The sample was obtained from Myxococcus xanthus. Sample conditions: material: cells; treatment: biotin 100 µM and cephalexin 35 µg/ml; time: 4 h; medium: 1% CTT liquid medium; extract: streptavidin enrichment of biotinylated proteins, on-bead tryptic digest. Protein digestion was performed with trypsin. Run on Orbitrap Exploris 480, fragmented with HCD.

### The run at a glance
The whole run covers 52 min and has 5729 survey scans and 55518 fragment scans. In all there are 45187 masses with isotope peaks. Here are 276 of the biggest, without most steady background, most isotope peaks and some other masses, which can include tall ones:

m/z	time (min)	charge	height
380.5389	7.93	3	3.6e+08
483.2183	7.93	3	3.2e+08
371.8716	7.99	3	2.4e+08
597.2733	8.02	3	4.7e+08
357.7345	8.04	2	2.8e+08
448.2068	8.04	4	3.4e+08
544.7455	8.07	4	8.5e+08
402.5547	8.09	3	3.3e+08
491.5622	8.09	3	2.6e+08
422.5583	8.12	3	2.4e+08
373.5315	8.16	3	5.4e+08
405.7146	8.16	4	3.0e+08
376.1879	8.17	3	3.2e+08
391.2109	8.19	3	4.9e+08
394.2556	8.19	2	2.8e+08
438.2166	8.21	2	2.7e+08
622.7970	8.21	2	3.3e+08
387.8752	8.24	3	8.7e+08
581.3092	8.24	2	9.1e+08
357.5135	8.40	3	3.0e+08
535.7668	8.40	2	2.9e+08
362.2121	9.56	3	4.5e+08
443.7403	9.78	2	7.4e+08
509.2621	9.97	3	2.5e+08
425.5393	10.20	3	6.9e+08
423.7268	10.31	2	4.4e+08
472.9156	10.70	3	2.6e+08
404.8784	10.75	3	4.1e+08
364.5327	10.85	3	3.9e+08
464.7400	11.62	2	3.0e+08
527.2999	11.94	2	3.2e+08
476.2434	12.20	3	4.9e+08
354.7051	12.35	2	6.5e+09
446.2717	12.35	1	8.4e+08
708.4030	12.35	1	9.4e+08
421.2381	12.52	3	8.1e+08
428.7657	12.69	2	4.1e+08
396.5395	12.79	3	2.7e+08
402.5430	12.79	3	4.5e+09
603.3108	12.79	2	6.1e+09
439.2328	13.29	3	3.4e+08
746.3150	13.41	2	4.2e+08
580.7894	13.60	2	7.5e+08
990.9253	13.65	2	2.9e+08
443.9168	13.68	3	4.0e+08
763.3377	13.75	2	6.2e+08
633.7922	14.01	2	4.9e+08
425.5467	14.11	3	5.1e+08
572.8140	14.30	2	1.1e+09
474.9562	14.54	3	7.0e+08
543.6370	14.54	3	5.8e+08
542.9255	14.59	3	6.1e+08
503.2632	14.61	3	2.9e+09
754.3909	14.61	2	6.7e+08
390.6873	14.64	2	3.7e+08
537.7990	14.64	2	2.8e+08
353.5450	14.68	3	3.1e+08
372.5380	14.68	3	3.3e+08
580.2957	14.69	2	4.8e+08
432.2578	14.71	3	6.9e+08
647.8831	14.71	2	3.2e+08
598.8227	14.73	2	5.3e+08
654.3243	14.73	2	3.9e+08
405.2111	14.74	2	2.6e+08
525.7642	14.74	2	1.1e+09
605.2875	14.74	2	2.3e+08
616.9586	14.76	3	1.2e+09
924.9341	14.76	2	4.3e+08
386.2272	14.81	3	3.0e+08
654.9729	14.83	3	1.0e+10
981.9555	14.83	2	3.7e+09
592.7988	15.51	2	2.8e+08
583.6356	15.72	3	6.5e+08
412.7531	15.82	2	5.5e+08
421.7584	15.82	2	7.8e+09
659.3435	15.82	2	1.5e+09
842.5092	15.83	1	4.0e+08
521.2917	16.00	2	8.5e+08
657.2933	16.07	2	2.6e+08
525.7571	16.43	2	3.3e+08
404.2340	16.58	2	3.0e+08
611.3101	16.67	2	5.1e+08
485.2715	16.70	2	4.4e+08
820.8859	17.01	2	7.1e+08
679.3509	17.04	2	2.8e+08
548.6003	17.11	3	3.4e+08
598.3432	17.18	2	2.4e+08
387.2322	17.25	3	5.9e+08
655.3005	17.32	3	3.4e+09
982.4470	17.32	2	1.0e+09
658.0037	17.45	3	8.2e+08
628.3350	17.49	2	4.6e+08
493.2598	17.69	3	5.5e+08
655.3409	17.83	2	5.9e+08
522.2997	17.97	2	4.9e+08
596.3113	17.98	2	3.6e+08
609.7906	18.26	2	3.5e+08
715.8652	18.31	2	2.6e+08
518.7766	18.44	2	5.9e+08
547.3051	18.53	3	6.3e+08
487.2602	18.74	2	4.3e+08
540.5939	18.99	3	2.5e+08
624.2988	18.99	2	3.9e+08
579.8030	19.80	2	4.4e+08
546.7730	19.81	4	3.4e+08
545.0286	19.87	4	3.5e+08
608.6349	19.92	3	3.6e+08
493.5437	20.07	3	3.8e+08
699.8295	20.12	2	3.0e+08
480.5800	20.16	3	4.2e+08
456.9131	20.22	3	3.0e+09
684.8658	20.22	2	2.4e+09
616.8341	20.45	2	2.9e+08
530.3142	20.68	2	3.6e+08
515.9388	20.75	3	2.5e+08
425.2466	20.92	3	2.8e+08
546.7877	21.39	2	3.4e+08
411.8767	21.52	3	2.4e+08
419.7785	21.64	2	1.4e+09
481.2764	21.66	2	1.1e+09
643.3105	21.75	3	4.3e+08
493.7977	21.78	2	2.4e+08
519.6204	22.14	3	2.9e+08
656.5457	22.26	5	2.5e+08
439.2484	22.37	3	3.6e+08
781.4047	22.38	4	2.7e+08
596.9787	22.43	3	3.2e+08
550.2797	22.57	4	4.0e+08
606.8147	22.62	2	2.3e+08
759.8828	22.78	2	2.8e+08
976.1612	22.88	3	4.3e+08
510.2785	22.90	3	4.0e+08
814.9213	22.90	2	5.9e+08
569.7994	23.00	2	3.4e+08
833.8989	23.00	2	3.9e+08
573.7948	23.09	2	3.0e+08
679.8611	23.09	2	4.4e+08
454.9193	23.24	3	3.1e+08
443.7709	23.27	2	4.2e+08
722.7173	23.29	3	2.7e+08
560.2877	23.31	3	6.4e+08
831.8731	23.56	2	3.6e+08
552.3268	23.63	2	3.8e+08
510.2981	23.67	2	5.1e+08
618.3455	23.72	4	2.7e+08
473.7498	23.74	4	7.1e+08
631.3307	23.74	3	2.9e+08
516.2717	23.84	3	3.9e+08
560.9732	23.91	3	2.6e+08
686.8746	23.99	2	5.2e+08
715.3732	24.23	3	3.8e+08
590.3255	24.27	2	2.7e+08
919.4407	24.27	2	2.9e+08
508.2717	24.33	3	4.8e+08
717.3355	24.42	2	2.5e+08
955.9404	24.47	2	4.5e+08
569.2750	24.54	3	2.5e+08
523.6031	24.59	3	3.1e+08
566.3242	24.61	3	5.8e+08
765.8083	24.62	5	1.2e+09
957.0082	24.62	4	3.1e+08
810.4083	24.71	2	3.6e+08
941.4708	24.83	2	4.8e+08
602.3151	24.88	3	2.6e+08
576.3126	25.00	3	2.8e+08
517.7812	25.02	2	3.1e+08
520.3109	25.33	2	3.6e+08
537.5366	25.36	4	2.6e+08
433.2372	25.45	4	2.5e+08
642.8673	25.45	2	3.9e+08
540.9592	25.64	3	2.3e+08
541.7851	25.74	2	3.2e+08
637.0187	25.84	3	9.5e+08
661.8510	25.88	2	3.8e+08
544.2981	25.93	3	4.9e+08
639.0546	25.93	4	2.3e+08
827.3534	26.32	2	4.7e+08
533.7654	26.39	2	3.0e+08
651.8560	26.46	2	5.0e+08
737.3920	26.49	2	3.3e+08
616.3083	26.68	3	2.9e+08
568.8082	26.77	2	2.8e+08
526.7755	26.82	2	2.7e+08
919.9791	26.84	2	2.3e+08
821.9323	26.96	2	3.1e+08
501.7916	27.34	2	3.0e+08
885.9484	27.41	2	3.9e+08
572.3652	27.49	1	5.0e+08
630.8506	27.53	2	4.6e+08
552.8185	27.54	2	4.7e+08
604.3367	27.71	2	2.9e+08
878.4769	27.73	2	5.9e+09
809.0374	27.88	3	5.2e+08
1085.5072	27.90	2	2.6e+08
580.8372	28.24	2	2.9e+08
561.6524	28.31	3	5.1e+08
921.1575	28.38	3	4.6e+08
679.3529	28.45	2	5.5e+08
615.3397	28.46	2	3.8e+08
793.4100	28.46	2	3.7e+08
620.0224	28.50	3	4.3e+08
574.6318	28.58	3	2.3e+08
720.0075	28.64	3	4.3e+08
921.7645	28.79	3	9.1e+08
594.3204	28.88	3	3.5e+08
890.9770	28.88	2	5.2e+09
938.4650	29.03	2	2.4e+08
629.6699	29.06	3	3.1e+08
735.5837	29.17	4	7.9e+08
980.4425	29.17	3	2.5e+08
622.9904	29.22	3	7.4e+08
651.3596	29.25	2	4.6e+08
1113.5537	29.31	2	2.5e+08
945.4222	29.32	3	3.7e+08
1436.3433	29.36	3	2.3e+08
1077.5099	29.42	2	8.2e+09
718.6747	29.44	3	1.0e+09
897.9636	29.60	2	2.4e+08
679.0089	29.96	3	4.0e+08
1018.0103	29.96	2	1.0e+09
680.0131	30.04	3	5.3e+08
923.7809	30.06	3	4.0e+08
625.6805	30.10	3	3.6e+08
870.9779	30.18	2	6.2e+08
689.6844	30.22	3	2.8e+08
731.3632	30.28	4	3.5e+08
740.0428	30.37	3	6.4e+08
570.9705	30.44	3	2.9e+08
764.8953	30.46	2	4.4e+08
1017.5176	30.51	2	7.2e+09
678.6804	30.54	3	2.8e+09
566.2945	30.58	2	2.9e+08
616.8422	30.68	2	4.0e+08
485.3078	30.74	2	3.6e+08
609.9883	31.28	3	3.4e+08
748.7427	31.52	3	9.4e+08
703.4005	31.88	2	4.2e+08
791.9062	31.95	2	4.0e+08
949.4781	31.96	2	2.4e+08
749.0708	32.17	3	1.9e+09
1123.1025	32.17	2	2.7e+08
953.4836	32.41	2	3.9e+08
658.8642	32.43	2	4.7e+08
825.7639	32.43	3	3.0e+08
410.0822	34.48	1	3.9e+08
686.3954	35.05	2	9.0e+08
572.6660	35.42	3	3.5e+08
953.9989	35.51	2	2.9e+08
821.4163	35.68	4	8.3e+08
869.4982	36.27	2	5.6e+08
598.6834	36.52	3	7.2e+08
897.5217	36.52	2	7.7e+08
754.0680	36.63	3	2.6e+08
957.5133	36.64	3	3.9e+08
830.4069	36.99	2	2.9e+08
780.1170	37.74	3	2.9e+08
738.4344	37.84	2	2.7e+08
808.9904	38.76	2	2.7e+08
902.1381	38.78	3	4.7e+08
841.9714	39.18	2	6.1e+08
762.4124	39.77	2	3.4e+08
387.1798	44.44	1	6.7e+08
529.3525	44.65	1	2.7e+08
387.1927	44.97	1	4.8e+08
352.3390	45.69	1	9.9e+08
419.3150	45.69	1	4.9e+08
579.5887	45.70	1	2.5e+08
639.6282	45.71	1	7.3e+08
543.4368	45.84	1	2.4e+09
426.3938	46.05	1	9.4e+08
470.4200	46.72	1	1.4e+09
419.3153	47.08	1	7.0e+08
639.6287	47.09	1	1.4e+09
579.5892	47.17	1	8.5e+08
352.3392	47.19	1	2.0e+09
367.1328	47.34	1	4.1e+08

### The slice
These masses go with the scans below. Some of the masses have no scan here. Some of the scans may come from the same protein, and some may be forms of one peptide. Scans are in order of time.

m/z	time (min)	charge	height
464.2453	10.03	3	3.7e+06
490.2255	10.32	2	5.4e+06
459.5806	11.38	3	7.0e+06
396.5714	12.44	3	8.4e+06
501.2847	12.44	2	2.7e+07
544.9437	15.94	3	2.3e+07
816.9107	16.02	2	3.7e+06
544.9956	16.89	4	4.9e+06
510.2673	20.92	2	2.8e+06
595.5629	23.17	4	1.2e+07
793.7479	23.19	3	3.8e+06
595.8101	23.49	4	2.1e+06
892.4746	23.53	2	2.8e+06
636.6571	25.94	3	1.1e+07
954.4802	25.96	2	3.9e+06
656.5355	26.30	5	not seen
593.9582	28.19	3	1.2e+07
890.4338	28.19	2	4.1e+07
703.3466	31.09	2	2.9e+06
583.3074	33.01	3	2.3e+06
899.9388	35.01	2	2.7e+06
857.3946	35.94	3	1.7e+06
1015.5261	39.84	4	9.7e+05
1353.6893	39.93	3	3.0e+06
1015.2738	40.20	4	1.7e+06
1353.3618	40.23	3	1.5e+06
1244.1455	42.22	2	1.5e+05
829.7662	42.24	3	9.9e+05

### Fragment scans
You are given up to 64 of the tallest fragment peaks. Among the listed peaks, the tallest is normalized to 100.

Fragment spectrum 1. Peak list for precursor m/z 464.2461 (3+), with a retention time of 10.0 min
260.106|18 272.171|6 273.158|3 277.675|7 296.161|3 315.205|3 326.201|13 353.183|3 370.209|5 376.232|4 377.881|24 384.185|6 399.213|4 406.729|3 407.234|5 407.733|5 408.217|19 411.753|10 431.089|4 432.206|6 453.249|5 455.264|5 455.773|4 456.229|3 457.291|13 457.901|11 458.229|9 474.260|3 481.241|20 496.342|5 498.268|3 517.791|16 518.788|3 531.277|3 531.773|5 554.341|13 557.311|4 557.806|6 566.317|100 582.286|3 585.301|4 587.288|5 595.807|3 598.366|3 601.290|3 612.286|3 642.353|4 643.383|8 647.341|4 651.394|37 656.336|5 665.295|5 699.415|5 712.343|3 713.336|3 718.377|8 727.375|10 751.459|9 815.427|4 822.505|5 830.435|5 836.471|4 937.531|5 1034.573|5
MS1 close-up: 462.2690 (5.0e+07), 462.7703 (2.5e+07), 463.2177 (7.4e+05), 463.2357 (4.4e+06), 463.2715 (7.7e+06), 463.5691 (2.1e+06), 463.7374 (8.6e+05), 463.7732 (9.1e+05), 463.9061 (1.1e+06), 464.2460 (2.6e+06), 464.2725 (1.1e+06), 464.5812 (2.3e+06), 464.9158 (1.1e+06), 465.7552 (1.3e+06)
Peak identities: -
Putative peptide: none found

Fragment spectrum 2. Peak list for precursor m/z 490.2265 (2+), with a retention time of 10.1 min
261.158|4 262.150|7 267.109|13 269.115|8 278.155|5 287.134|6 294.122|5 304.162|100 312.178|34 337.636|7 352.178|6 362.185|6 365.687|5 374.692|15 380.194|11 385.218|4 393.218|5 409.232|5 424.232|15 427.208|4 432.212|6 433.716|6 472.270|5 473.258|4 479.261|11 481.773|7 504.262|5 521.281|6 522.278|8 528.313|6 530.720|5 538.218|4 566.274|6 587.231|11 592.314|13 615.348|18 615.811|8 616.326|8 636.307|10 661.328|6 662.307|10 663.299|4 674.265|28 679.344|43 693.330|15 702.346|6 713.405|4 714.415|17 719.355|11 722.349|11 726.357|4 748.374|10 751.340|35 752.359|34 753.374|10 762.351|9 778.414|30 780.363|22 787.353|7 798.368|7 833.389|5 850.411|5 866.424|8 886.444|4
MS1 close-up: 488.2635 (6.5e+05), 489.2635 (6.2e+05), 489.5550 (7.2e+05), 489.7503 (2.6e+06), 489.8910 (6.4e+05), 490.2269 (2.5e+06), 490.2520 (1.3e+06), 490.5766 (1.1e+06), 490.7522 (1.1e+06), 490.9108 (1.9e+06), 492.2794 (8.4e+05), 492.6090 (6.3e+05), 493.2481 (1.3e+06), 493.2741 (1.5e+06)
Peak identities:
269.115 y2
424.232 b4-H2O
521.281 b5-H2O
538.218 y5
636.307 b6-H2O
693.330 b7-H2O
751.340 y7
780.363 b8-H2O
833.389 y8-NH3
850.411 y8
Putative peptide: EVGRPDGSY (confident, 99%)
Protein: Large ribosomal subunit protein uL14 (rplN, Q1D765)

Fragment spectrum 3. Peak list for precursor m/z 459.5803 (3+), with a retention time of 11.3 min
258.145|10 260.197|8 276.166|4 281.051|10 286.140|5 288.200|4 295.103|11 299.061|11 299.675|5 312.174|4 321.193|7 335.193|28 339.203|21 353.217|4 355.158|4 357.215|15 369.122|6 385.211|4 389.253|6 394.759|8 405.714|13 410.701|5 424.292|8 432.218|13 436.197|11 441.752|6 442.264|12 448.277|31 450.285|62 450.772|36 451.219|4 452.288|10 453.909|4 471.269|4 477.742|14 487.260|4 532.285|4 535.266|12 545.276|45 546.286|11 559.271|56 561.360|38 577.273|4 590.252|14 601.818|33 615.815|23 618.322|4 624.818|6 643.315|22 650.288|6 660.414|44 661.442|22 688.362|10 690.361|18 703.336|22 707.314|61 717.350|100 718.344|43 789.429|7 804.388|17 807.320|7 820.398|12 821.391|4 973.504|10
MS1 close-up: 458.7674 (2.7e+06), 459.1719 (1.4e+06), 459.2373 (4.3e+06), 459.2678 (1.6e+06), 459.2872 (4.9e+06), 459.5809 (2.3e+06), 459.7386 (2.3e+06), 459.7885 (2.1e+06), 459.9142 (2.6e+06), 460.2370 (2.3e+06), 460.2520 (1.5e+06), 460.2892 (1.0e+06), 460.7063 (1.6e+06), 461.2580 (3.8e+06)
Peak identities:
260.197 y2
299.675 b5 2+
405.714 b7 2+
453.909 p-NH3 3+
477.742 b9 2+
559.271 b10 2+
601.818 y11-H2O 2+
615.815 b11 2+
Putative peptide: REVGRPDGSYIK (confident, 99%)
Protein: Large ribosomal subunit protein uL14 (rplN, Q1D765)
Likely co-fragmented peptide: EKVILSTK (2+), giving b2 258.145, y3 335.193, b3 357.215, y4 448.277, y5 561.360

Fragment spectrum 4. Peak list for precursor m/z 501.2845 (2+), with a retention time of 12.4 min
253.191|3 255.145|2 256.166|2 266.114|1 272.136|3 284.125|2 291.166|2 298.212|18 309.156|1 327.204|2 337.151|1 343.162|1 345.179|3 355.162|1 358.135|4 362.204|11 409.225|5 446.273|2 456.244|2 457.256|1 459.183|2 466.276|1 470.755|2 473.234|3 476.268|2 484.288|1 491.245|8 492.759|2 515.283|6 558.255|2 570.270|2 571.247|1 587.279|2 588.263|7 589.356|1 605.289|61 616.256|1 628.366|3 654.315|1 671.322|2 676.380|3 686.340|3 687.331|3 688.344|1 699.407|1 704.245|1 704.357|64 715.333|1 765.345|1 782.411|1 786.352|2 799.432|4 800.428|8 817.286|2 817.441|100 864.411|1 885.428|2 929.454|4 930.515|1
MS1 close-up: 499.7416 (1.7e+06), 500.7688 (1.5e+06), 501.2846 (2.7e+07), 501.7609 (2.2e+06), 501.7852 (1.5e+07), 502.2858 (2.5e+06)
Peak identities:
298.212 b3
327.204 internal-LVN
343.162 internal-VNE
345.179 y3-NH3
358.135 internal-NEN
362.204 y3
409.225 y7 2+
456.244 internal-LVNE
457.256 y8-NH3 2+
459.183 internal-NENT
473.234 y4-H2O
491.245 y4
587.279 y5-H2O
588.263 y5-NH3
605.289 y5
687.331 y6-NH3
704.357 y6
799.432 y7-H2O
817.441 y7
Putative peptide: AILVNENTK (confident, 99%)
Protein: Succinate--CoA ligase [ADP-forming] subunit alpha (sucD, Q1D6I8)

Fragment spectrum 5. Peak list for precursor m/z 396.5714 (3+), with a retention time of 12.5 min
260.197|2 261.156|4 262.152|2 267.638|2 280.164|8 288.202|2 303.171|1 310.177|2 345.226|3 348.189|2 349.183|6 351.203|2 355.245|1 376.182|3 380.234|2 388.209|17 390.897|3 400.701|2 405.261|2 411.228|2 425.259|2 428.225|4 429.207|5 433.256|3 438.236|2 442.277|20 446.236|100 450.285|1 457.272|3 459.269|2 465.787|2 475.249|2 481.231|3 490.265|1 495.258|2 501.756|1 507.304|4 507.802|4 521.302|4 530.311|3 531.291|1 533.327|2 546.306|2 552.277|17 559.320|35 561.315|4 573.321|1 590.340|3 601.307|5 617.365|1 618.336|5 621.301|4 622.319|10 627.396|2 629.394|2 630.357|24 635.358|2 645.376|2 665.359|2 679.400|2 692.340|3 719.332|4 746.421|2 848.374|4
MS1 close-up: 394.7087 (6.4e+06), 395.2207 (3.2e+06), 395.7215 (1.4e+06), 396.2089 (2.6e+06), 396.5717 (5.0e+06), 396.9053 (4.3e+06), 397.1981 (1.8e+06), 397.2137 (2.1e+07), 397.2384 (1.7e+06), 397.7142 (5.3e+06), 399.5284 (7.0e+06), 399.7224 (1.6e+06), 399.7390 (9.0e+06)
Peak identities:
288.202 y2
345.226 y3
390.897 p-NH3 3+
405.261 a3
425.259 y4-NH3
433.256 b3
442.277 y4
507.304 b9 2+
507.802 b9 2+ isotope
561.315 b4
590.340 a5
601.307 b5-NH3
618.336 b5
627.396 y6
746.421 b6
Putative peptide: RYLQGKPGIR (fairly confident, 90%)
Protein: Succinate--CoA ligase [ADP-forming] subunit alpha (sucD, Q1D6I8)
Likely co-fragmented peptide: QLGGSGFK (2+), giving y3 351.203, y4 438.236, y5 495.258, y6 552.277, y7 665.359

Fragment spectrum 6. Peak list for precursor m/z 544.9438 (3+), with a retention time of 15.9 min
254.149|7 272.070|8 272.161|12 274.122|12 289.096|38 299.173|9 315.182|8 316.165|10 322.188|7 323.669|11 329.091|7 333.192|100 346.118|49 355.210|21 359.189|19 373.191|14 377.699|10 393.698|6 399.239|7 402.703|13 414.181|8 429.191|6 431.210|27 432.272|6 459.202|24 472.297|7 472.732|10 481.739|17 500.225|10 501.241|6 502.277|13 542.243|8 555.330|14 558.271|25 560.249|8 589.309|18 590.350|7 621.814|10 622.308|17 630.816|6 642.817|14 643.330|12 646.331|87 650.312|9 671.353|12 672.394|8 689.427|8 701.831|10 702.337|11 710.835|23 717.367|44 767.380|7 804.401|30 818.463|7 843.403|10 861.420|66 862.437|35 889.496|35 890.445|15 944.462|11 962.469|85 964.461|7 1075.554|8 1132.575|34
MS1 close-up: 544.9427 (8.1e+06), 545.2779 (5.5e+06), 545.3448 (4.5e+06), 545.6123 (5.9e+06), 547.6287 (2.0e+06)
Peak identities:
254.149 internal-GIT-H2O
272.161 internal-GIT
274.122 internal-LC(cam)
289.096 internal-C(cam)Q
299.173 internal-QGI
323.669 y6 2+
346.118 internal-C(cam)QG
355.210 y3
359.189 y7 2+
373.191 b3
393.698 y8-H2O 2+
402.703 y8 2+
429.191 internal-GSFH
431.210 y9 2+
459.202 internal-LC(cam)QG
472.732 y10-H2O 2+
481.739 y10 2+
502.277 y4
558.271 b5
589.309 y5
621.814 y13-H2O 2+
622.308 y13-NH3 2+
630.816 y13 2+
646.331 y6
671.353 b6
701.831 y14-H2O 2+
702.337 y14-H2O 2+ isotope
710.835 y14 2+
717.367 y7
767.380 y15 2+
804.401 y8
843.403 y9-H2O
861.420 y9
944.462 y10-H2O
962.469 y10
1075.554 y11
1132.575 y12
Putative peptide: VLC(cam)QGITGSAGSFHAK (confident, 99%)
Protein: Succinate--CoA ligase [ADP-forming] subunit alpha (sucD, Q1D6I8)

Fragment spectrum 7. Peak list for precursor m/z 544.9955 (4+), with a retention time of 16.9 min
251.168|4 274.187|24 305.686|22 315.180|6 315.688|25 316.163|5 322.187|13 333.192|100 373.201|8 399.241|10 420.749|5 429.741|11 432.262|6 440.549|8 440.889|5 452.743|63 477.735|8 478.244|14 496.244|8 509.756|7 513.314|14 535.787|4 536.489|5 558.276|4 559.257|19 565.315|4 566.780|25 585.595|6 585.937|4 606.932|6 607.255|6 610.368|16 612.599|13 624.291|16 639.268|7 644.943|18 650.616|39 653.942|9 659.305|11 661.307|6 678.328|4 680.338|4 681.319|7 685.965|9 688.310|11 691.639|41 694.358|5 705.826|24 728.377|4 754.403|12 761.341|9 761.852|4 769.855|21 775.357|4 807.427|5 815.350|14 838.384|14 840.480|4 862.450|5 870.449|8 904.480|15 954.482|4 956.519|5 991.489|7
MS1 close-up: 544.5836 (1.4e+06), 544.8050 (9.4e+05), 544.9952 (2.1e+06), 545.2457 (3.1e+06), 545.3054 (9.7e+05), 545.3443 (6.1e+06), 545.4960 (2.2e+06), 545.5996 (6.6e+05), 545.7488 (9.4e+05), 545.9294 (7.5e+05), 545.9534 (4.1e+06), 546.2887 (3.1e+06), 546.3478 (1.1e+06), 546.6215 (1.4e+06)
Peak identities:
251.168 y4 2+
315.688 y5 2+
373.201 y6 2+
429.741 y7 2+
509.756 y8 2+
559.257 y13 3+
566.780 y9 2+
612.599 y14 3+
624.291 y10 2+
639.268 b5
650.616 y15 3+
688.310 y16 3+
705.826 y11 2+
761.341 y12-NH3 2+
769.855 y12 2+
838.384 y13 2+
Putative peptide: NLNC(cam)HQYDNC(cam)LDEAVRR (confident, 99%)
Protein: Uncharacterized protein (BHS09_19845, A0A4Y6CW33)
Likely co-fragmented peptide: GASDLHVTTGSPPQLR (3+), giving y4 513.314, y5 610.368, b7 680.338, y9 956.519

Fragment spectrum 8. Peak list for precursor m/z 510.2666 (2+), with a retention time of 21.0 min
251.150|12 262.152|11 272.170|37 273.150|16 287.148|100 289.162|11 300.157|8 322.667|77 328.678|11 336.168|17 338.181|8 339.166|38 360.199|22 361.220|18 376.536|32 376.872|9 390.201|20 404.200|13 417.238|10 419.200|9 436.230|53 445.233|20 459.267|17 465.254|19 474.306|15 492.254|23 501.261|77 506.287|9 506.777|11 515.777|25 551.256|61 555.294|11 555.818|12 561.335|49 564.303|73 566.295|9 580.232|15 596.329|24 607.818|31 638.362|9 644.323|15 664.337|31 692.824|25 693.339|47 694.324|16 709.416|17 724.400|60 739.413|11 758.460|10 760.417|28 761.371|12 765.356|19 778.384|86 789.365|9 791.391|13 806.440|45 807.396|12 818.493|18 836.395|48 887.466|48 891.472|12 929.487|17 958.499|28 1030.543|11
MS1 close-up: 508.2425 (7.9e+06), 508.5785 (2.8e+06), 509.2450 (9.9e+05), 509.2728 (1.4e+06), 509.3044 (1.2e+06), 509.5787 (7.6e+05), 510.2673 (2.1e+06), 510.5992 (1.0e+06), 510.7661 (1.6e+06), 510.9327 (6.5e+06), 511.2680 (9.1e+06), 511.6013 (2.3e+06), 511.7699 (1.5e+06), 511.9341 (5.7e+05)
Peak identities:
289.162 y2
338.181 b3-H2O
339.166 b3-NH3
419.200 y3-NH3
436.230 y3
501.261 p-H2O 2+
551.256 y4
566.295 b5-H2O
664.337 y5
778.384 y6
891.472 y7
Putative peptide: QLNLDFNR (confident, 99%)
Protein: Trigger factor (tig, Q1DAT1)
Likely co-fragmented peptide: HVAHQAYYSLVSR (3+), giving y2 262.152, y3 361.220, b4 445.233, y4 474.306, y5 561.335, b6 644.323, y6 724.400, y7 887.466, y8 958.499

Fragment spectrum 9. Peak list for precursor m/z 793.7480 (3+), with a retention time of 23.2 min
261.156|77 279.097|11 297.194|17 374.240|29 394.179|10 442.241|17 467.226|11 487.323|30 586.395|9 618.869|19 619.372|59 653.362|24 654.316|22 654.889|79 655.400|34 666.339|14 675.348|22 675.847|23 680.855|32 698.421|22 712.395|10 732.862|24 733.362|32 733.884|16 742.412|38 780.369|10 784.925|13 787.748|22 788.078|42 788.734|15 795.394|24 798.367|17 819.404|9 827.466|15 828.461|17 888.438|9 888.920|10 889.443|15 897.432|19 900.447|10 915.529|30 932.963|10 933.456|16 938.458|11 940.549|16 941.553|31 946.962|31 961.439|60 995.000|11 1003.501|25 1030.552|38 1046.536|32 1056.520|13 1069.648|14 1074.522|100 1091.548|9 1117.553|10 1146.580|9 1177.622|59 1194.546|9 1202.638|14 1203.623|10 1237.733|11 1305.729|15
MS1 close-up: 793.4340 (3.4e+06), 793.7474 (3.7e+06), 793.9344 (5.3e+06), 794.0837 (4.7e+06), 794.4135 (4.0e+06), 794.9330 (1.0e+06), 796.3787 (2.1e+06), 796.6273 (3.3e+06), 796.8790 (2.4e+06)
Peak identities:
261.156 y2
374.240 y3
442.241 b4
487.323 y4
586.395 y5
653.362 y12 2+
654.316 b6
666.339 b12-H2O 2+
675.348 b12 2+
675.847 b12 2+ isotope
732.862 b13 2+
733.362 b13 2+ isotope
780.369 b8-H2O
787.748 p-H2O 3+
788.078 p-NH3 3+
798.367 b8
888.920 b17-NH3 2+
897.432 b17 2+
915.529 y9
938.458 b18-NH3 2+
946.962 b18 2+
961.439 b9
995.000 b19-NH3 2+
1003.501 b19 2+
1030.552 y10
1056.520 b10-H2O
1074.522 b10
1177.622 y11
1305.729 y12
Putative peptide: EVGRPDGSYIKFDGNSAVLINK (confident, 99%)
Protein: Large ribosomal subunit protein uL14 (rplN, Q1D765)

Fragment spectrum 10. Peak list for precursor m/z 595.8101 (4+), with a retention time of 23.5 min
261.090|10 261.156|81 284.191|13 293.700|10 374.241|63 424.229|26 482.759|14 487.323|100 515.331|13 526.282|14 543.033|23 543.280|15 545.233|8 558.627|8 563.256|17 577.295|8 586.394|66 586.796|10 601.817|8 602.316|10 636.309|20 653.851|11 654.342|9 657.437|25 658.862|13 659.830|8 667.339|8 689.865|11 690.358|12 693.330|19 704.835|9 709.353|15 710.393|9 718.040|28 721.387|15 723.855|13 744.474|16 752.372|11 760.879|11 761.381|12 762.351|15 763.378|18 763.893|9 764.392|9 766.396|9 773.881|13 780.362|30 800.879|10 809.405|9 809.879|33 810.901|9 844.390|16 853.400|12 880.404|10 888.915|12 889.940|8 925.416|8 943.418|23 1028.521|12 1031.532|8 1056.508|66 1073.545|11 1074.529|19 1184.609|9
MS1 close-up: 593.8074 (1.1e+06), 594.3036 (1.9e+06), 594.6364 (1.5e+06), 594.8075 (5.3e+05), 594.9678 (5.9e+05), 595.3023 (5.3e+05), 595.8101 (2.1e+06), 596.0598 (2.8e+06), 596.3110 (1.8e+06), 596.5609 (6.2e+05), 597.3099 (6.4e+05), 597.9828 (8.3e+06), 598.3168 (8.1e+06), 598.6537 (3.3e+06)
Against scan 9, this peptide measures about 0.99 Da heavier. Shared peaks include that scan's b10, y2, y3, y4 and y5. Moved by the same mass, divided by the ion's charge: scan 9's y10 to 1031.532, y12 2+ to 653.851.
Peak identities:
261.156 y2
293.700 y5 2+
374.241 y3
424.229 b4-H2O
487.323 y4
586.394 y5
601.817 b11 2+
602.316 b11 2+ isotope
636.309 b6-H2O
653.851 y12 2+
657.437 y6
693.330 b7-H2O
710.393 y13 2+
718.040 y20 3+
723.855 b13-H2O 2+
744.474 y7
752.372 b14-H2O 2+
761.381 b14 2+
780.362 b8-H2O
809.879 b15-H2O 2+
853.400 b16-H2O 2+
888.915 b17-H2O 2+
943.418 b9-H2O
1031.532 y10
1056.508 b10-H2O
1074.529 b10
1184.609 b11-H2O
Putative peptide: EVGRPDGSYIKFDGN(deam)SAVLINK (fairly confident, 95%)
Protein: Large ribosomal subunit protein uL14 (rplN, Q1D765)

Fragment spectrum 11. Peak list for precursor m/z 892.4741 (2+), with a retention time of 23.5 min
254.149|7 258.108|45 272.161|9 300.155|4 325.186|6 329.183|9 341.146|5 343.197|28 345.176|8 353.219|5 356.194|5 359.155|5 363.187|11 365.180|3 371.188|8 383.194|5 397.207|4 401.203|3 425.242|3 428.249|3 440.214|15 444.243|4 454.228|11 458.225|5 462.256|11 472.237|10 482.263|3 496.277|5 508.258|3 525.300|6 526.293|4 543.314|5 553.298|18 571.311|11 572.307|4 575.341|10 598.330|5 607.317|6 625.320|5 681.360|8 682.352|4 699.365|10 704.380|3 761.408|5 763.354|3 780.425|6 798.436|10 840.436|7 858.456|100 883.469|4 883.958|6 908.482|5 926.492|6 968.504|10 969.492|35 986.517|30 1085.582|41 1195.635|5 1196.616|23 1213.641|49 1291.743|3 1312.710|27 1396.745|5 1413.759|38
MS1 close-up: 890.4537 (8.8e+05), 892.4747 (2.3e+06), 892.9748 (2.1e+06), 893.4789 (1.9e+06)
Peak identities:
254.149 internal-GIT-H2O
258.108 b3
272.161 internal-GIT
300.155 internal-EGI
325.186 internal-VQP
329.183 internal-TVQ
343.197 a4
345.176 y3-H2O
356.194 internal-QVQ
363.187 y3
371.188 b4
397.207 internal-PGEL
401.203 internal-EGIT
428.249 internal-TVQV
444.243 y4-H2O
454.228 b5-H2O
462.256 y4
472.237 b5
496.277 internal-PGELV
543.314 a6
553.298 b6-H2O
571.311 b6
575.341 y5
625.320 internal-PGELVE
681.360 b7-H2O
699.365 b7
704.380 y6
761.408 y7
780.425 b8-H2O
798.436 b8
858.456 y8
883.469 p-H2O 2+
883.958 p-NH3 2+
908.482 b9-H2O
926.492 b9
968.504 y9-H2O
969.492 y9-NH3
986.517 y9
1085.582 y10
1195.635 y11-H2O
1196.616 y11-NH3
1213.641 y11
1312.710 y12
1413.759 y13
Putative peptide: AEGITVQVQPGELVESK (confident, 99%)
Protein: Trigger factor (tig, Q1DAT1)

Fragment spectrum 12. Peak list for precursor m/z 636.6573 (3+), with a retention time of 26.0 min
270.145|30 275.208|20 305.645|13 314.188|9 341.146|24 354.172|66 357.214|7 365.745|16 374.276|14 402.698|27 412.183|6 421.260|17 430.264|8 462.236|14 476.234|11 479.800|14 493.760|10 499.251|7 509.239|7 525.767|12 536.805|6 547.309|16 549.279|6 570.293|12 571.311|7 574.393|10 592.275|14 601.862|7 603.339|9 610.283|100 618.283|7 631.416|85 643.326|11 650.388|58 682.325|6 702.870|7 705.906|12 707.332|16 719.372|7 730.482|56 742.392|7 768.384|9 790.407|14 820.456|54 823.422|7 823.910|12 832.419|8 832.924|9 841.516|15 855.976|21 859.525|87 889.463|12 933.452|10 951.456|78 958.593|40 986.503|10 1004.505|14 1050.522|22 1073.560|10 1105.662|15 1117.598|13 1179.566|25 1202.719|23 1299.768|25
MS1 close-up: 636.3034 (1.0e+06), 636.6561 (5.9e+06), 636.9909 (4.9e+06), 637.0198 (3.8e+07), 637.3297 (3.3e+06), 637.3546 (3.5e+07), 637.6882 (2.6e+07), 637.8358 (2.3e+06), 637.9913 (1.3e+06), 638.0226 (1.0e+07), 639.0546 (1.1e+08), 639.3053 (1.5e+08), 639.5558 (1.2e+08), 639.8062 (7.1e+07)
Peak identities:
275.208 y2
702.870 y14 2+
719.372 y7
768.384 y15 2+
790.407 y8
823.422 y16-H2O 2+
823.910 y16-NH3 2+
832.419 y16 2+
832.924 y16 2+ isotope
889.463 y9
986.503 y10-H2O
1004.505 y10
1117.598 y11
Putative peptide: MIQMTSVLDVADNSGAKK (fairly confident, 90%)
Protein: Large ribosomal subunit protein uL14 (rplN, Q1D765)
Likely co-fragmented peptide: TPAPDQPPFVEVGSIVKK (3+), giving b3 270.145, y3 374.276, y5 574.393, b6 610.283, y6 631.416, b7 707.332, y7 730.482, y8 859.525, b9 951.456, y9 958.593, b10 1050.522, y10 1105.662, b11 1179.566, y11 1202.719, y12 1299.768

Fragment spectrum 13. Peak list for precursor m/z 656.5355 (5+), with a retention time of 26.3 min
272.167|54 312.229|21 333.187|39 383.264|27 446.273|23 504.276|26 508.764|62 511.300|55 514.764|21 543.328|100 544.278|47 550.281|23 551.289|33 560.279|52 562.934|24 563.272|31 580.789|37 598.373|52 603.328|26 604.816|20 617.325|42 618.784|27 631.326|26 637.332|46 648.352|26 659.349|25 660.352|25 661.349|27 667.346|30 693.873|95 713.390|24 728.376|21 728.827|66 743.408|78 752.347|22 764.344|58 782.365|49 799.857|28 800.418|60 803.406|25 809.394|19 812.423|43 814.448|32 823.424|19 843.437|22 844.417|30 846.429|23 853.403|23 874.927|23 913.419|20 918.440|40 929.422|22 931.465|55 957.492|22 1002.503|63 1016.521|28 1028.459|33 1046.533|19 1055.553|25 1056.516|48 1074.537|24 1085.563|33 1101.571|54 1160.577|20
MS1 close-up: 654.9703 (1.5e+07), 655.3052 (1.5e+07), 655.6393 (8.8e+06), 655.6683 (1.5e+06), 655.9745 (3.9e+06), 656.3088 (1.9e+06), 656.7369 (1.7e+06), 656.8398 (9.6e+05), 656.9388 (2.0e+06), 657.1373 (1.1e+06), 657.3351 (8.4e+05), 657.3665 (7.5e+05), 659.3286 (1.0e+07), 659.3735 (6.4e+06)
Peak identities:
272.167 y5 2+
333.187 y3
446.273 y4
514.764 y9-H2O 2+
543.328 y5
580.789 y10 2+
637.332 y11 2+
693.873 y12 2+
743.408 y13 2+
803.406 y7
809.394 b15-H2O 2+
853.403 b16-NH3 2+
918.440 y8
1046.533 y9
1056.516 b10-H2O
1074.537 b10
1160.577 y10
Putative peptide: EVGRPDGSYIKFDGNSAVLINKDMEPIGTR (fairly confident, 90%)
Protein: Large ribosomal subunit protein uL14 (rplN, Q1D765)

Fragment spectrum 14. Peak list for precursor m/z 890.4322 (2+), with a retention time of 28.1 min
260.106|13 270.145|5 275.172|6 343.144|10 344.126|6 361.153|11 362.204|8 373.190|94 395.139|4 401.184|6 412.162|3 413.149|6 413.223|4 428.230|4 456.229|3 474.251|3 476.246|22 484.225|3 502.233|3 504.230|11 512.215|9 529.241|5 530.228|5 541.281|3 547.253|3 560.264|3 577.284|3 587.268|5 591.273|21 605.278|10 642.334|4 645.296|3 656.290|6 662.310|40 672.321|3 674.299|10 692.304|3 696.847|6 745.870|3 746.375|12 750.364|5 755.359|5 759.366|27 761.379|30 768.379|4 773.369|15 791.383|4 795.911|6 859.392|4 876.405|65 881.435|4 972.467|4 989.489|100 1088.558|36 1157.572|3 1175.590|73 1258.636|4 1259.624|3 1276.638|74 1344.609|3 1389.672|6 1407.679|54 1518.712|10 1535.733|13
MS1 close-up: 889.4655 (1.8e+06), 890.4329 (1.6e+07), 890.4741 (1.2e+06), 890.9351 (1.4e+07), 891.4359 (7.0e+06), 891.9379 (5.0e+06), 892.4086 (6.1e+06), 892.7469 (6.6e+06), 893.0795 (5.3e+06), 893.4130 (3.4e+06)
Against scan 12, the neutral mass is about 128.10 Da lighter. Shifted by that mass: scan 12's y7 to 591.273 (y6 here), y8 to 662.310 (y7 here), y9 to 761.379 (y8 here), y10 to 876.405 (y9 here), y11 to 989.489 (y10 here).
Peak identities:
260.106 internal-QM
275.172 y3
343.144 internal-QMT-H2O
361.153 internal-QMT
362.204 y4
373.190 b3
476.246 y5
504.230 b4
577.284 a5
587.268 b5-H2O
591.273 y6
605.278 b5
662.310 y7
674.299 b6-H2O
692.304 b6
759.366 y15-H2O 2+
761.379 y8
768.379 y15 2+
773.369 b7-H2O
791.383 b7
876.405 y9
881.435 p-H2O 2+
972.467 y10-NH3
989.489 y10
1088.558 y11
1157.572 y12-H2O
1175.590 y12
1258.636 y13-H2O
1276.638 y13
1389.672 y14-H2O
1407.679 y14
1518.712 y15-NH3
1535.733 y15
Putative peptide: MIQMTSVLDVADNSGAK (confident, 99%)
Protein: Large ribosomal subunit protein uL14 (rplN, Q1D765)

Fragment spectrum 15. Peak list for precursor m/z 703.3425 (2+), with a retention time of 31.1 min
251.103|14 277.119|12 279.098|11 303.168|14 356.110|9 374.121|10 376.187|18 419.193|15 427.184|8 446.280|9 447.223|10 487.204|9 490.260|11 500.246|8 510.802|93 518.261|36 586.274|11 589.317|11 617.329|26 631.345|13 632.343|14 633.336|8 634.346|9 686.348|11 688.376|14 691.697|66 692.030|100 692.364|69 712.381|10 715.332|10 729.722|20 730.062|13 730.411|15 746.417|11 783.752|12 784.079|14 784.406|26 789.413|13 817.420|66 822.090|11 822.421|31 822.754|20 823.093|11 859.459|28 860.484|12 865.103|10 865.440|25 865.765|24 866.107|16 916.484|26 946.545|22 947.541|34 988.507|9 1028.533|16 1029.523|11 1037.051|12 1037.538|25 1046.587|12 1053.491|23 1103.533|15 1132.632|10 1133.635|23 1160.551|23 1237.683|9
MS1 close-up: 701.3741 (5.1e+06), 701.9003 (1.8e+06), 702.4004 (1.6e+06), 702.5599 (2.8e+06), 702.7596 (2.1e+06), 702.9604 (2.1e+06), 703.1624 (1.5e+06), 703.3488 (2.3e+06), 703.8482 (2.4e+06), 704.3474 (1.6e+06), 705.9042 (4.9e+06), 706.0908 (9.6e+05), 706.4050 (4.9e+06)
Peak identities:
303.168 y3
500.246 b5-H2O
518.261 b5
617.329 b6
730.411 b7
859.459 b8
988.507 b9
1103.533 b10
Putative peptide: VAAFEVLEEDVGQ (leaning, 80%); or another sequence or form (doubtful, 20%)
Protein: FHA domain-containing protein (HNV28_18290, A0A7Y4MS47), if the peptide is right

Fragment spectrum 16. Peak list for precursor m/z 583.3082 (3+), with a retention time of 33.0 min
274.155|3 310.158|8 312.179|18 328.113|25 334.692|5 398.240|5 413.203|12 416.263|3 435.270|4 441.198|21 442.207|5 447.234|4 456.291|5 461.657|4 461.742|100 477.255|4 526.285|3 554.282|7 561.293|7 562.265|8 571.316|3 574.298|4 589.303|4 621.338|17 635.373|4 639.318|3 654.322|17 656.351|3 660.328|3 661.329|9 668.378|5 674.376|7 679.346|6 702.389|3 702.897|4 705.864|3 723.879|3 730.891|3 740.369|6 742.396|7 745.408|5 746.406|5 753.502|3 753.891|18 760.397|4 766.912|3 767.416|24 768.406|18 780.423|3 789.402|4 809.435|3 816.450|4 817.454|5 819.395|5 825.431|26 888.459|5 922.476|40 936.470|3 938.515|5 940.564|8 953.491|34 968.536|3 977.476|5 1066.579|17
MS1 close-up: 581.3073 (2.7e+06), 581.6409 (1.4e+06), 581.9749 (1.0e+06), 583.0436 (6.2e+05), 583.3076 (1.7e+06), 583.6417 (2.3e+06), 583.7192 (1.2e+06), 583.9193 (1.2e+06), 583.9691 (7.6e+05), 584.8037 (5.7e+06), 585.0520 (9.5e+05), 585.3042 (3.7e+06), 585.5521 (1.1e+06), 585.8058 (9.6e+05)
Peak identities:
312.179 y2
328.113 internal-PDD
441.198 internal-PDDI
477.255 y7 2+
554.282 internal-PDDII
654.322 y5
753.891 y12 2+
767.416 y6
936.470 y7-NH3
953.491 y7
1066.579 y8
Putative peptide: LQPDDIIWLNLDHR (fairly confident, 90%)
Protein: Tetratricopeptide repeat protein (BHS09_14565, A0AAE6KSE9)

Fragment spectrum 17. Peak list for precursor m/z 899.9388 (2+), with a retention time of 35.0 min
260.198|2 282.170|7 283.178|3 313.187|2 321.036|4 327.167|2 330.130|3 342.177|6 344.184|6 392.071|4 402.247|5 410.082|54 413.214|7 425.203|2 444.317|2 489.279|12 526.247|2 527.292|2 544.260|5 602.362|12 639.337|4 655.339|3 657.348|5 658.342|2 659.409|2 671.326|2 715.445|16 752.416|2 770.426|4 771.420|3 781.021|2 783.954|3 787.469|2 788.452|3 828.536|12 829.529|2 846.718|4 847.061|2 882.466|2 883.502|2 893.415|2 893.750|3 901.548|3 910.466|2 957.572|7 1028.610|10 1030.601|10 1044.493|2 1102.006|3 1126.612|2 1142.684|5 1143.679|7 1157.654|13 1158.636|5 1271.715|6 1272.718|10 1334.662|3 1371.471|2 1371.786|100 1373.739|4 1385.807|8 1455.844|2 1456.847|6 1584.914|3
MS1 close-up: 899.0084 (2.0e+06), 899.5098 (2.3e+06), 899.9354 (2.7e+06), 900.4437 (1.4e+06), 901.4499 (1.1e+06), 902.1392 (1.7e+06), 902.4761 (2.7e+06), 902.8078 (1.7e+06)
Peak identities:
342.177 y3-NH3
527.292 y5
Putative peptide: VPAGMTASAAGSSSPAPSPR (tentative, 60%); or another sequence or form (tentative, 40%)
Protein: Conserved domain protein (MXAN_3165, Q1D7K5), if the peptide is right
Likely co-fragmented peptide: NVQALEIELQSQLALK (2+), giving y2 260.198, b4 413.214, y4 444.317, b6 655.339, y6 659.409, y7 787.469, y10 1142.684, y11 1271.715, y13 1455.844

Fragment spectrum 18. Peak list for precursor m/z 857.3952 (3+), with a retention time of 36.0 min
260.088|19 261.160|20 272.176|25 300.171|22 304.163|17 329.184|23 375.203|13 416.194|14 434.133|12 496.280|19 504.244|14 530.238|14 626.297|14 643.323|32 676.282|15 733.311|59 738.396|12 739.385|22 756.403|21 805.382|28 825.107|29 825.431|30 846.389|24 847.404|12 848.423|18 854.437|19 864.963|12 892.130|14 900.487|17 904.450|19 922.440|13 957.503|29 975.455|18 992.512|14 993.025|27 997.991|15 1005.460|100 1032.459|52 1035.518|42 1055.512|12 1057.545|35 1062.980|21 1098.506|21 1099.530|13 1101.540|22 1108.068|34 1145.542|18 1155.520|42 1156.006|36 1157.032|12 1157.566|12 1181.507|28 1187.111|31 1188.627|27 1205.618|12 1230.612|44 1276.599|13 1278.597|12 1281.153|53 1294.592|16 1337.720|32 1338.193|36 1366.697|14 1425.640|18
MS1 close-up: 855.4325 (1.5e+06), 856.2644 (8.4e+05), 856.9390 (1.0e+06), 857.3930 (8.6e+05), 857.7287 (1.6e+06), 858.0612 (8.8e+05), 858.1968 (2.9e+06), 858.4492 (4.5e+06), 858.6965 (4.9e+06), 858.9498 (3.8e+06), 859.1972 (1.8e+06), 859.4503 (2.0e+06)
Peak identities:
261.160 b2
304.163 y2
375.203 b3
504.244 y4
676.282 y6
733.311 y7
846.389 y8
975.455 y9
1005.460 y19 2+
1032.459 y10
1062.980 y20 2+
1098.506 y21 2+
1145.542 y11
1155.520 y22 2+
1181.507 b11
1276.599 y12
1294.592 b12
1425.640 b13
Putative peptide: LFNADPDTDAVIMIGEIGGDAEER, carrying a sodium ion in place of a proton (+21.982 Da) at an undetermined site (fairly confident, 90%)
Protein: Succinate--CoA ligase [ADP-forming] subunit alpha (sucD, Q1D6I8)

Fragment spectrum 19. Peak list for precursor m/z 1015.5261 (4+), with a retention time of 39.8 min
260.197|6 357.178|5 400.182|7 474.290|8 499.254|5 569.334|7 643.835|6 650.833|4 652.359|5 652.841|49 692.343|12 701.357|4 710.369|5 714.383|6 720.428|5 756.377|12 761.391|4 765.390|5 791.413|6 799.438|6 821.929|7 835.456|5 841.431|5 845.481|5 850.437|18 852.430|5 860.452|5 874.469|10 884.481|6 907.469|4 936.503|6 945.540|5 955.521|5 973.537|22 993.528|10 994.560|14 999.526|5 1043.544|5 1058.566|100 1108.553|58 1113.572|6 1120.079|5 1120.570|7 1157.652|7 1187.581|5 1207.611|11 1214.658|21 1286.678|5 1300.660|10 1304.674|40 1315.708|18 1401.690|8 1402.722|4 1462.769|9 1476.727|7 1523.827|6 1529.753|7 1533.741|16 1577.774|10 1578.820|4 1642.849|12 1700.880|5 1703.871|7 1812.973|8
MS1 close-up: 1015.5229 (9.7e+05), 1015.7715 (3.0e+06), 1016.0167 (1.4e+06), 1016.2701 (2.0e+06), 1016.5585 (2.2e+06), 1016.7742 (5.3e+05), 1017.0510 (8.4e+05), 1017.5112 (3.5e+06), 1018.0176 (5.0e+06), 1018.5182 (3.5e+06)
Peak identities:
260.197 y2
474.290 y4
643.835 y12-H2O 2+
650.833 b12 2+
652.841 y12 2+
692.343 b13-H2O 2+
701.357 b13 2+
720.428 y6
756.377 b14-H2O 2+
765.390 b14 2+
821.929 b15 2+
835.456 y7
841.431 b16-H2O 2+
850.437 b16 2+
852.430 y17 2+
936.503 y8
993.528 y9
999.526 b19 2+
1108.553 y10
1120.079 b22-H2O 2+
1120.570 b22-NH3 2+
1187.581 b11
1207.611 y11
1286.678 y12-H2O
1300.660 b12
1304.674 y12
1401.690 b13
1476.727 y14
1529.753 b14
1533.741 y15
1642.849 b15
1703.871 y17
1812.973 b17
Putative peptide: SGTLTYEAVHQLTQLGLGQSTAVGIGGDPVN(deam)GTDFVDVLK (fairly confident, 90%)
Protein: Succinate--CoA ligase [ADP-forming] subunit alpha (sucD, Q1D6I8)

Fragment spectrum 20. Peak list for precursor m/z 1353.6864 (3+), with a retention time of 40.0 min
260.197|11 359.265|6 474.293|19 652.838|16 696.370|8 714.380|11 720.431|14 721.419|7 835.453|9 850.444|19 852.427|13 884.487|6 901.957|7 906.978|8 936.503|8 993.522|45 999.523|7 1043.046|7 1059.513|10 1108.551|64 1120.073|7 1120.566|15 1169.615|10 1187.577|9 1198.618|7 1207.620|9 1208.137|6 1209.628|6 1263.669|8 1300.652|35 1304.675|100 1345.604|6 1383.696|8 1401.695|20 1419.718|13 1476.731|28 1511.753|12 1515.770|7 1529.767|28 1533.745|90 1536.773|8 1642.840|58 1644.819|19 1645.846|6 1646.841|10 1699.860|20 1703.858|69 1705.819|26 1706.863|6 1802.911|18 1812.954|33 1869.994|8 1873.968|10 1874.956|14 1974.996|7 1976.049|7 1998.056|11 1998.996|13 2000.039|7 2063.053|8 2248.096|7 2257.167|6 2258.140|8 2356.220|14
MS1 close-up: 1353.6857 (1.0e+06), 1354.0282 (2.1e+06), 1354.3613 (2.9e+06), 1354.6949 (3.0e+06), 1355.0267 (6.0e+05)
The same neutral mass as scan 19, at another charge and at about the same time. The peaks in common include scan 19's y10, y11, y12, y12 2+, y14, y15, y17 and y17 2+.
Peak identities:
260.197 y2
359.265 y3
474.293 y4
652.838 y12 2+
720.431 y6
835.453 y7
850.444 b16 2+
852.427 y17 2+
901.957 y18 2+
906.978 b17 2+
936.503 y8
993.522 y9
999.523 b19 2+
1043.046 b20 2+
1059.513 b10
1108.551 y10
1120.073 b22-H2O 2+
1120.566 b22-NH3 2+
1169.615 b23-H2O 2+
1187.577 b11
1198.618 b24-NH3 2+
1207.620 y11
1263.669 b25 2+
1300.652 b12
1304.675 y12
1383.696 b13-H2O
1401.695 b13
1419.718 y13
1476.731 y14
1511.753 b14-H2O
1529.767 b14
1533.745 y15
1642.840 b15
1645.846 y33-NH3 2+
1646.841 y16
1699.860 b16
1703.858 y17
1802.911 y18
1812.954 b17
1869.994 b18
1873.968 y19
1874.956 y19 isotope
1974.996 y20
1998.056 b19
2257.167 b22
2356.220 b23
Putative peptide: SGTLTYEAVHQLTQLGLGQSTAVGIGGDPVN(deam)GTDFVDVLK (confident, 99%)
Protein: Succinate--CoA ligase [ADP-forming] subunit alpha (sucD, Q1D6I8)

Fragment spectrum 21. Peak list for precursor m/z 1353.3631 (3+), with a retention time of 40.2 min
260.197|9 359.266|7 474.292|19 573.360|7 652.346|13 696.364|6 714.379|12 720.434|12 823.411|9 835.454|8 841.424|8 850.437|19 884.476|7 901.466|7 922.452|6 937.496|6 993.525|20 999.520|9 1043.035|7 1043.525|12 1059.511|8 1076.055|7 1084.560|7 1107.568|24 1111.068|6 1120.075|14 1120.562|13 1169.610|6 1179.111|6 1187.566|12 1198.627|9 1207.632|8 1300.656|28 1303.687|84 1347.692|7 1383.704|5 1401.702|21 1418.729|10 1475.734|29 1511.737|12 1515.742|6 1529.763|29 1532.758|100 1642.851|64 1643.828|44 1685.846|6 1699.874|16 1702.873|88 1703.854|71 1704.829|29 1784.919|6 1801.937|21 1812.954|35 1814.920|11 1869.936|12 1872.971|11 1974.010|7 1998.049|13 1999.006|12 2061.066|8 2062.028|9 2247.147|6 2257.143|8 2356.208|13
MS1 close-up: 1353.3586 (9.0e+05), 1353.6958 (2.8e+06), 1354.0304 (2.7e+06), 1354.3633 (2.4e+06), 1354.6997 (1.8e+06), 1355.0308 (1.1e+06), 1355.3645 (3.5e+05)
Relative to scan 20, this peptide measures about 0.97 Da lighter. Recurring here: that scan's b22, b23, y2, y3, y4, y6, y7 and y9. Shifted by that mass, divided by the ion's charge: that scan's y10 to 1107.568, y12 to 1303.687, y12 2+ to 652.346, y13 to 1418.729, y14 to 1475.734.
Peak identities:
260.197 y2
359.266 y3
474.292 y4
573.360 y5
652.346 y12 2+
720.434 y6
835.454 y7
841.424 b16-H2O 2+
850.437 b16 2+
901.466 y18 2+
922.452 b9
993.525 y9
999.520 b19 2+
1043.035 b20 2+
1059.511 b10
1084.560 b21-H2O 2+
1107.568 y10
1120.075 b22-H2O 2+
1120.562 b22-NH3 2+
1169.610 b23-H2O 2+
1187.566 b11
1300.656 b12
1303.687 y12
1347.692 p-NH3 3+
1383.704 b13-H2O
1401.702 b13
1418.729 y13
1475.734 y14
1511.737 b14-H2O
1515.742 y15-NH3
1529.763 b14
1532.758 y15
1642.851 b15
1685.846 y17-NH3
1699.874 b16
1702.873 y17
1784.919 y18-NH3
1801.937 y18
1812.954 b17
1872.971 y19
1974.010 y20
1998.049 b19
2061.066 y21
2257.143 b22
2356.208 b23
Putative peptide: SGTLTYEAVHQLTQLGLGQSTAVGIGGDPVNGTDFVDVLK (confident, 99%)
Protein: Succinate--CoA ligase [ADP-forming] subunit alpha (sucD, Q1D6I8)

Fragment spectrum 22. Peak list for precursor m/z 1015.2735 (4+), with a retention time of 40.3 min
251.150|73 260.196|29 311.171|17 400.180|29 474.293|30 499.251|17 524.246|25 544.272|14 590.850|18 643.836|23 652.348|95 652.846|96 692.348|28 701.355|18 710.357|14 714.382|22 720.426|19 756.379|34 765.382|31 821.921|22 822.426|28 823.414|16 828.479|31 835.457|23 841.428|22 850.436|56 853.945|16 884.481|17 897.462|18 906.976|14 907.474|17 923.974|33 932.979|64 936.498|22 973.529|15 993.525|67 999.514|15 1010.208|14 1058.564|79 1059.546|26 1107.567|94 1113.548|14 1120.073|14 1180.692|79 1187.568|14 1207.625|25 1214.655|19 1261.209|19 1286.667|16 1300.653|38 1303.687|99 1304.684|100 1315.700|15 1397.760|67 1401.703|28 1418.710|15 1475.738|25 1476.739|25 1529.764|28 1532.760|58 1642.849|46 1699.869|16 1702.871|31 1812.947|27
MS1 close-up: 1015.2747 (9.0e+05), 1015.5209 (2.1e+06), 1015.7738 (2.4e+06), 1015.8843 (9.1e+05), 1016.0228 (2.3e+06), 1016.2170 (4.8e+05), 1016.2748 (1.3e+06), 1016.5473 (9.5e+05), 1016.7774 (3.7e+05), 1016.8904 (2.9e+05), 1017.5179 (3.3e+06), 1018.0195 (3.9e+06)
Same neutral mass as scan 21, in a different charge state and at about the same time. The peaks in common include that scan's y9, y10, y12, y12 2+, y13, y14, y15 and y17.
Peak identities:
260.196 y2
311.171 internal-PVN
474.293 y4
643.836 y12-NH3 2+
652.348 y12 2+
652.846 y12 2+ isotope
692.348 b13-H2O 2+
701.355 b13 2+
720.426 y6
756.379 b14-H2O 2+
765.382 b14 2+
821.921 b15 2+
822.426 b15 2+ isotope
835.457 y7
841.428 b16-H2O 2+
850.436 b16 2+
906.976 b17 2+
907.474 b17 2+ isotope
936.498 y8
993.525 y9
999.514 b19 2+
1107.567 y10
1120.073 b22-H2O 2+
1187.568 b11
1286.667 y12-NH3
1300.653 b12
1303.687 y12
1304.684 y12 isotope
1401.703 b13
1418.710 y13
1475.738 y14
1476.739 y14 isotope
1529.764 b14
1532.760 y15
1642.849 b15
1699.869 b16
1702.871 y17
1812.947 b17
Putative peptide: SGTLTYEAVHQLTQLGLGQSTAVGIGGDPVNGTDFVDVLK (confident, 99%)
Protein: Succinate--CoA ligase [ADP-forming] subunit alpha (sucD, Q1D6I8)
Likely co-fragmented peptide: VLLQDFTGVPAVVDLAAM(ox)R (2+), giving b9 973.529, y10 1058.564, y12 1214.655, y13 1315.700

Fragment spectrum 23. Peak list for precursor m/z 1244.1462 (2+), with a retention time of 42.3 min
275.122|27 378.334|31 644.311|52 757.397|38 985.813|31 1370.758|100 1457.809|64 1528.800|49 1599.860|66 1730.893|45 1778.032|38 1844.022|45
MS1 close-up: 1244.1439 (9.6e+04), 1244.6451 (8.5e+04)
Peak identities:
644.311 b7
757.397 b8
1370.758 y13
1457.809 y14
1528.800 y15
1599.860 y16
1730.893 y17
Putative peptide: AMEAAGILMAASPAELGTTLQEALK (fairly confident, 90%)
Protein: Succinate--CoA ligase [ADP-forming] subunit alpha (sucD, Q1D6I8)

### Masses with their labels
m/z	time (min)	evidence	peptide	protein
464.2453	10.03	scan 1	not assigned	-
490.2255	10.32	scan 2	EVGRPDGSY	rplN
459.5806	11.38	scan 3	REVGRPDGSYIK	rplN
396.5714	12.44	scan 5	RYLQGKPGIR	sucD
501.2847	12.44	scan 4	AILVNENTK	sucD
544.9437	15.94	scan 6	VLC(cam)QGITGSAGSFHAK	sucD
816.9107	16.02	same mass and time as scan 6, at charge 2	VLC(cam)QGITGSAGSFHAK	sucD
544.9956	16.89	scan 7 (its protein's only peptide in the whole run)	NLNC(cam)HQYDNC(cam)LDEAVRR	Uncharacterized protein (A0A4Y6CW33) (rests on one peptide)
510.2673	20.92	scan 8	QLNLDFNR	tig
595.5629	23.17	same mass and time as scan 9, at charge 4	EVGRPDGSYIKFDGNSAVLINK	rplN
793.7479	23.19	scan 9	EVGRPDGSYIKFDGNSAVLINK	rplN
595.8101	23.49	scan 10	EVGRPDGSYIKFDGN(deam)SAVLINK	rplN
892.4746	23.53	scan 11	AEGITVQVQPGELVESK	tig
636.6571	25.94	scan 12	MIQMTSVLDVADNSGAKK	rplN
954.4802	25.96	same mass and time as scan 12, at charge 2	MIQMTSVLDVADNSGAKK	rplN
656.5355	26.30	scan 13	EVGRPDGSYIKFDGNSAVLINKDMEPIGTR	rplN
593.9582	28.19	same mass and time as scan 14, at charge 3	MIQMTSVLDVADNSGAK	rplN
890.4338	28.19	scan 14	MIQMTSVLDVADNSGAK	rplN
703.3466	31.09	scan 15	VAAFEVLEEDVGQ (uncertain)	FHA domain-containing protein (A0A7Y4MS47), if the peptide is right
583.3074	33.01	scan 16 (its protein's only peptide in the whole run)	LQPDDIIWLNLDHR	Tetratricopeptide repeat protein (A0AAE6KSE9) (rests on one peptide)
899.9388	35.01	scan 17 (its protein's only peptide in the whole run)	VPAGMTASAAGSSSPAPSPR (uncertain)	Conserved domain protein (Q1D7K5), if the peptide is right (rests on one peptide)
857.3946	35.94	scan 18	LFNADPDTDAVIMIGEIGGDAEER with a sodium ion in place of a proton (+21.982 Da); the site is not settled	sucD
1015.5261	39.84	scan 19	SGTLTYEAVHQLTQLGLGQSTAVGIGGDPVN(deam)GTDFVDVLK	sucD
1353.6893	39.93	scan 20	SGTLTYEAVHQLTQLGLGQSTAVGIGGDPVN(deam)GTDFVDVLK	sucD
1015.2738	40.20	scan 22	SGTLTYEAVHQLTQLGLGQSTAVGIGGDPVNGTDFVDVLK	sucD
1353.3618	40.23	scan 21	SGTLTYEAVHQLTQLGLGQSTAVGIGGDPVNGTDFVDVLK	sucD
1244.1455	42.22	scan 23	AMEAAGILMAASPAELGTTLQEALK	sucD
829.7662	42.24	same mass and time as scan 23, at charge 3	AMEAAGILMAASPAELGTTLQEALK	sucD

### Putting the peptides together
- Scans 2, 3, 9, 10, 12, 13 and 14: 6 peptides of Large ribosomal subunit protein uL14 (rplN, Q1D765). These scans cover residues 1-18 and 67-97 of its 122 residues.
- Scans 4, 5, 6, 18, 19, 20, 21, 22 and 23: 6 peptides of Succinate--CoA ligase [ADP-forming] subunit alpha (sucD, Q1D6I8). These scans cover residues 2-26, 111-120, 157-220 and 268-292 of its 299 residues.
- Scans 8 and 11: 2 peptides of Trigger factor (tig, Q1DAT1). These scans cover residues 184-200 and 332-339 of its 425 residues.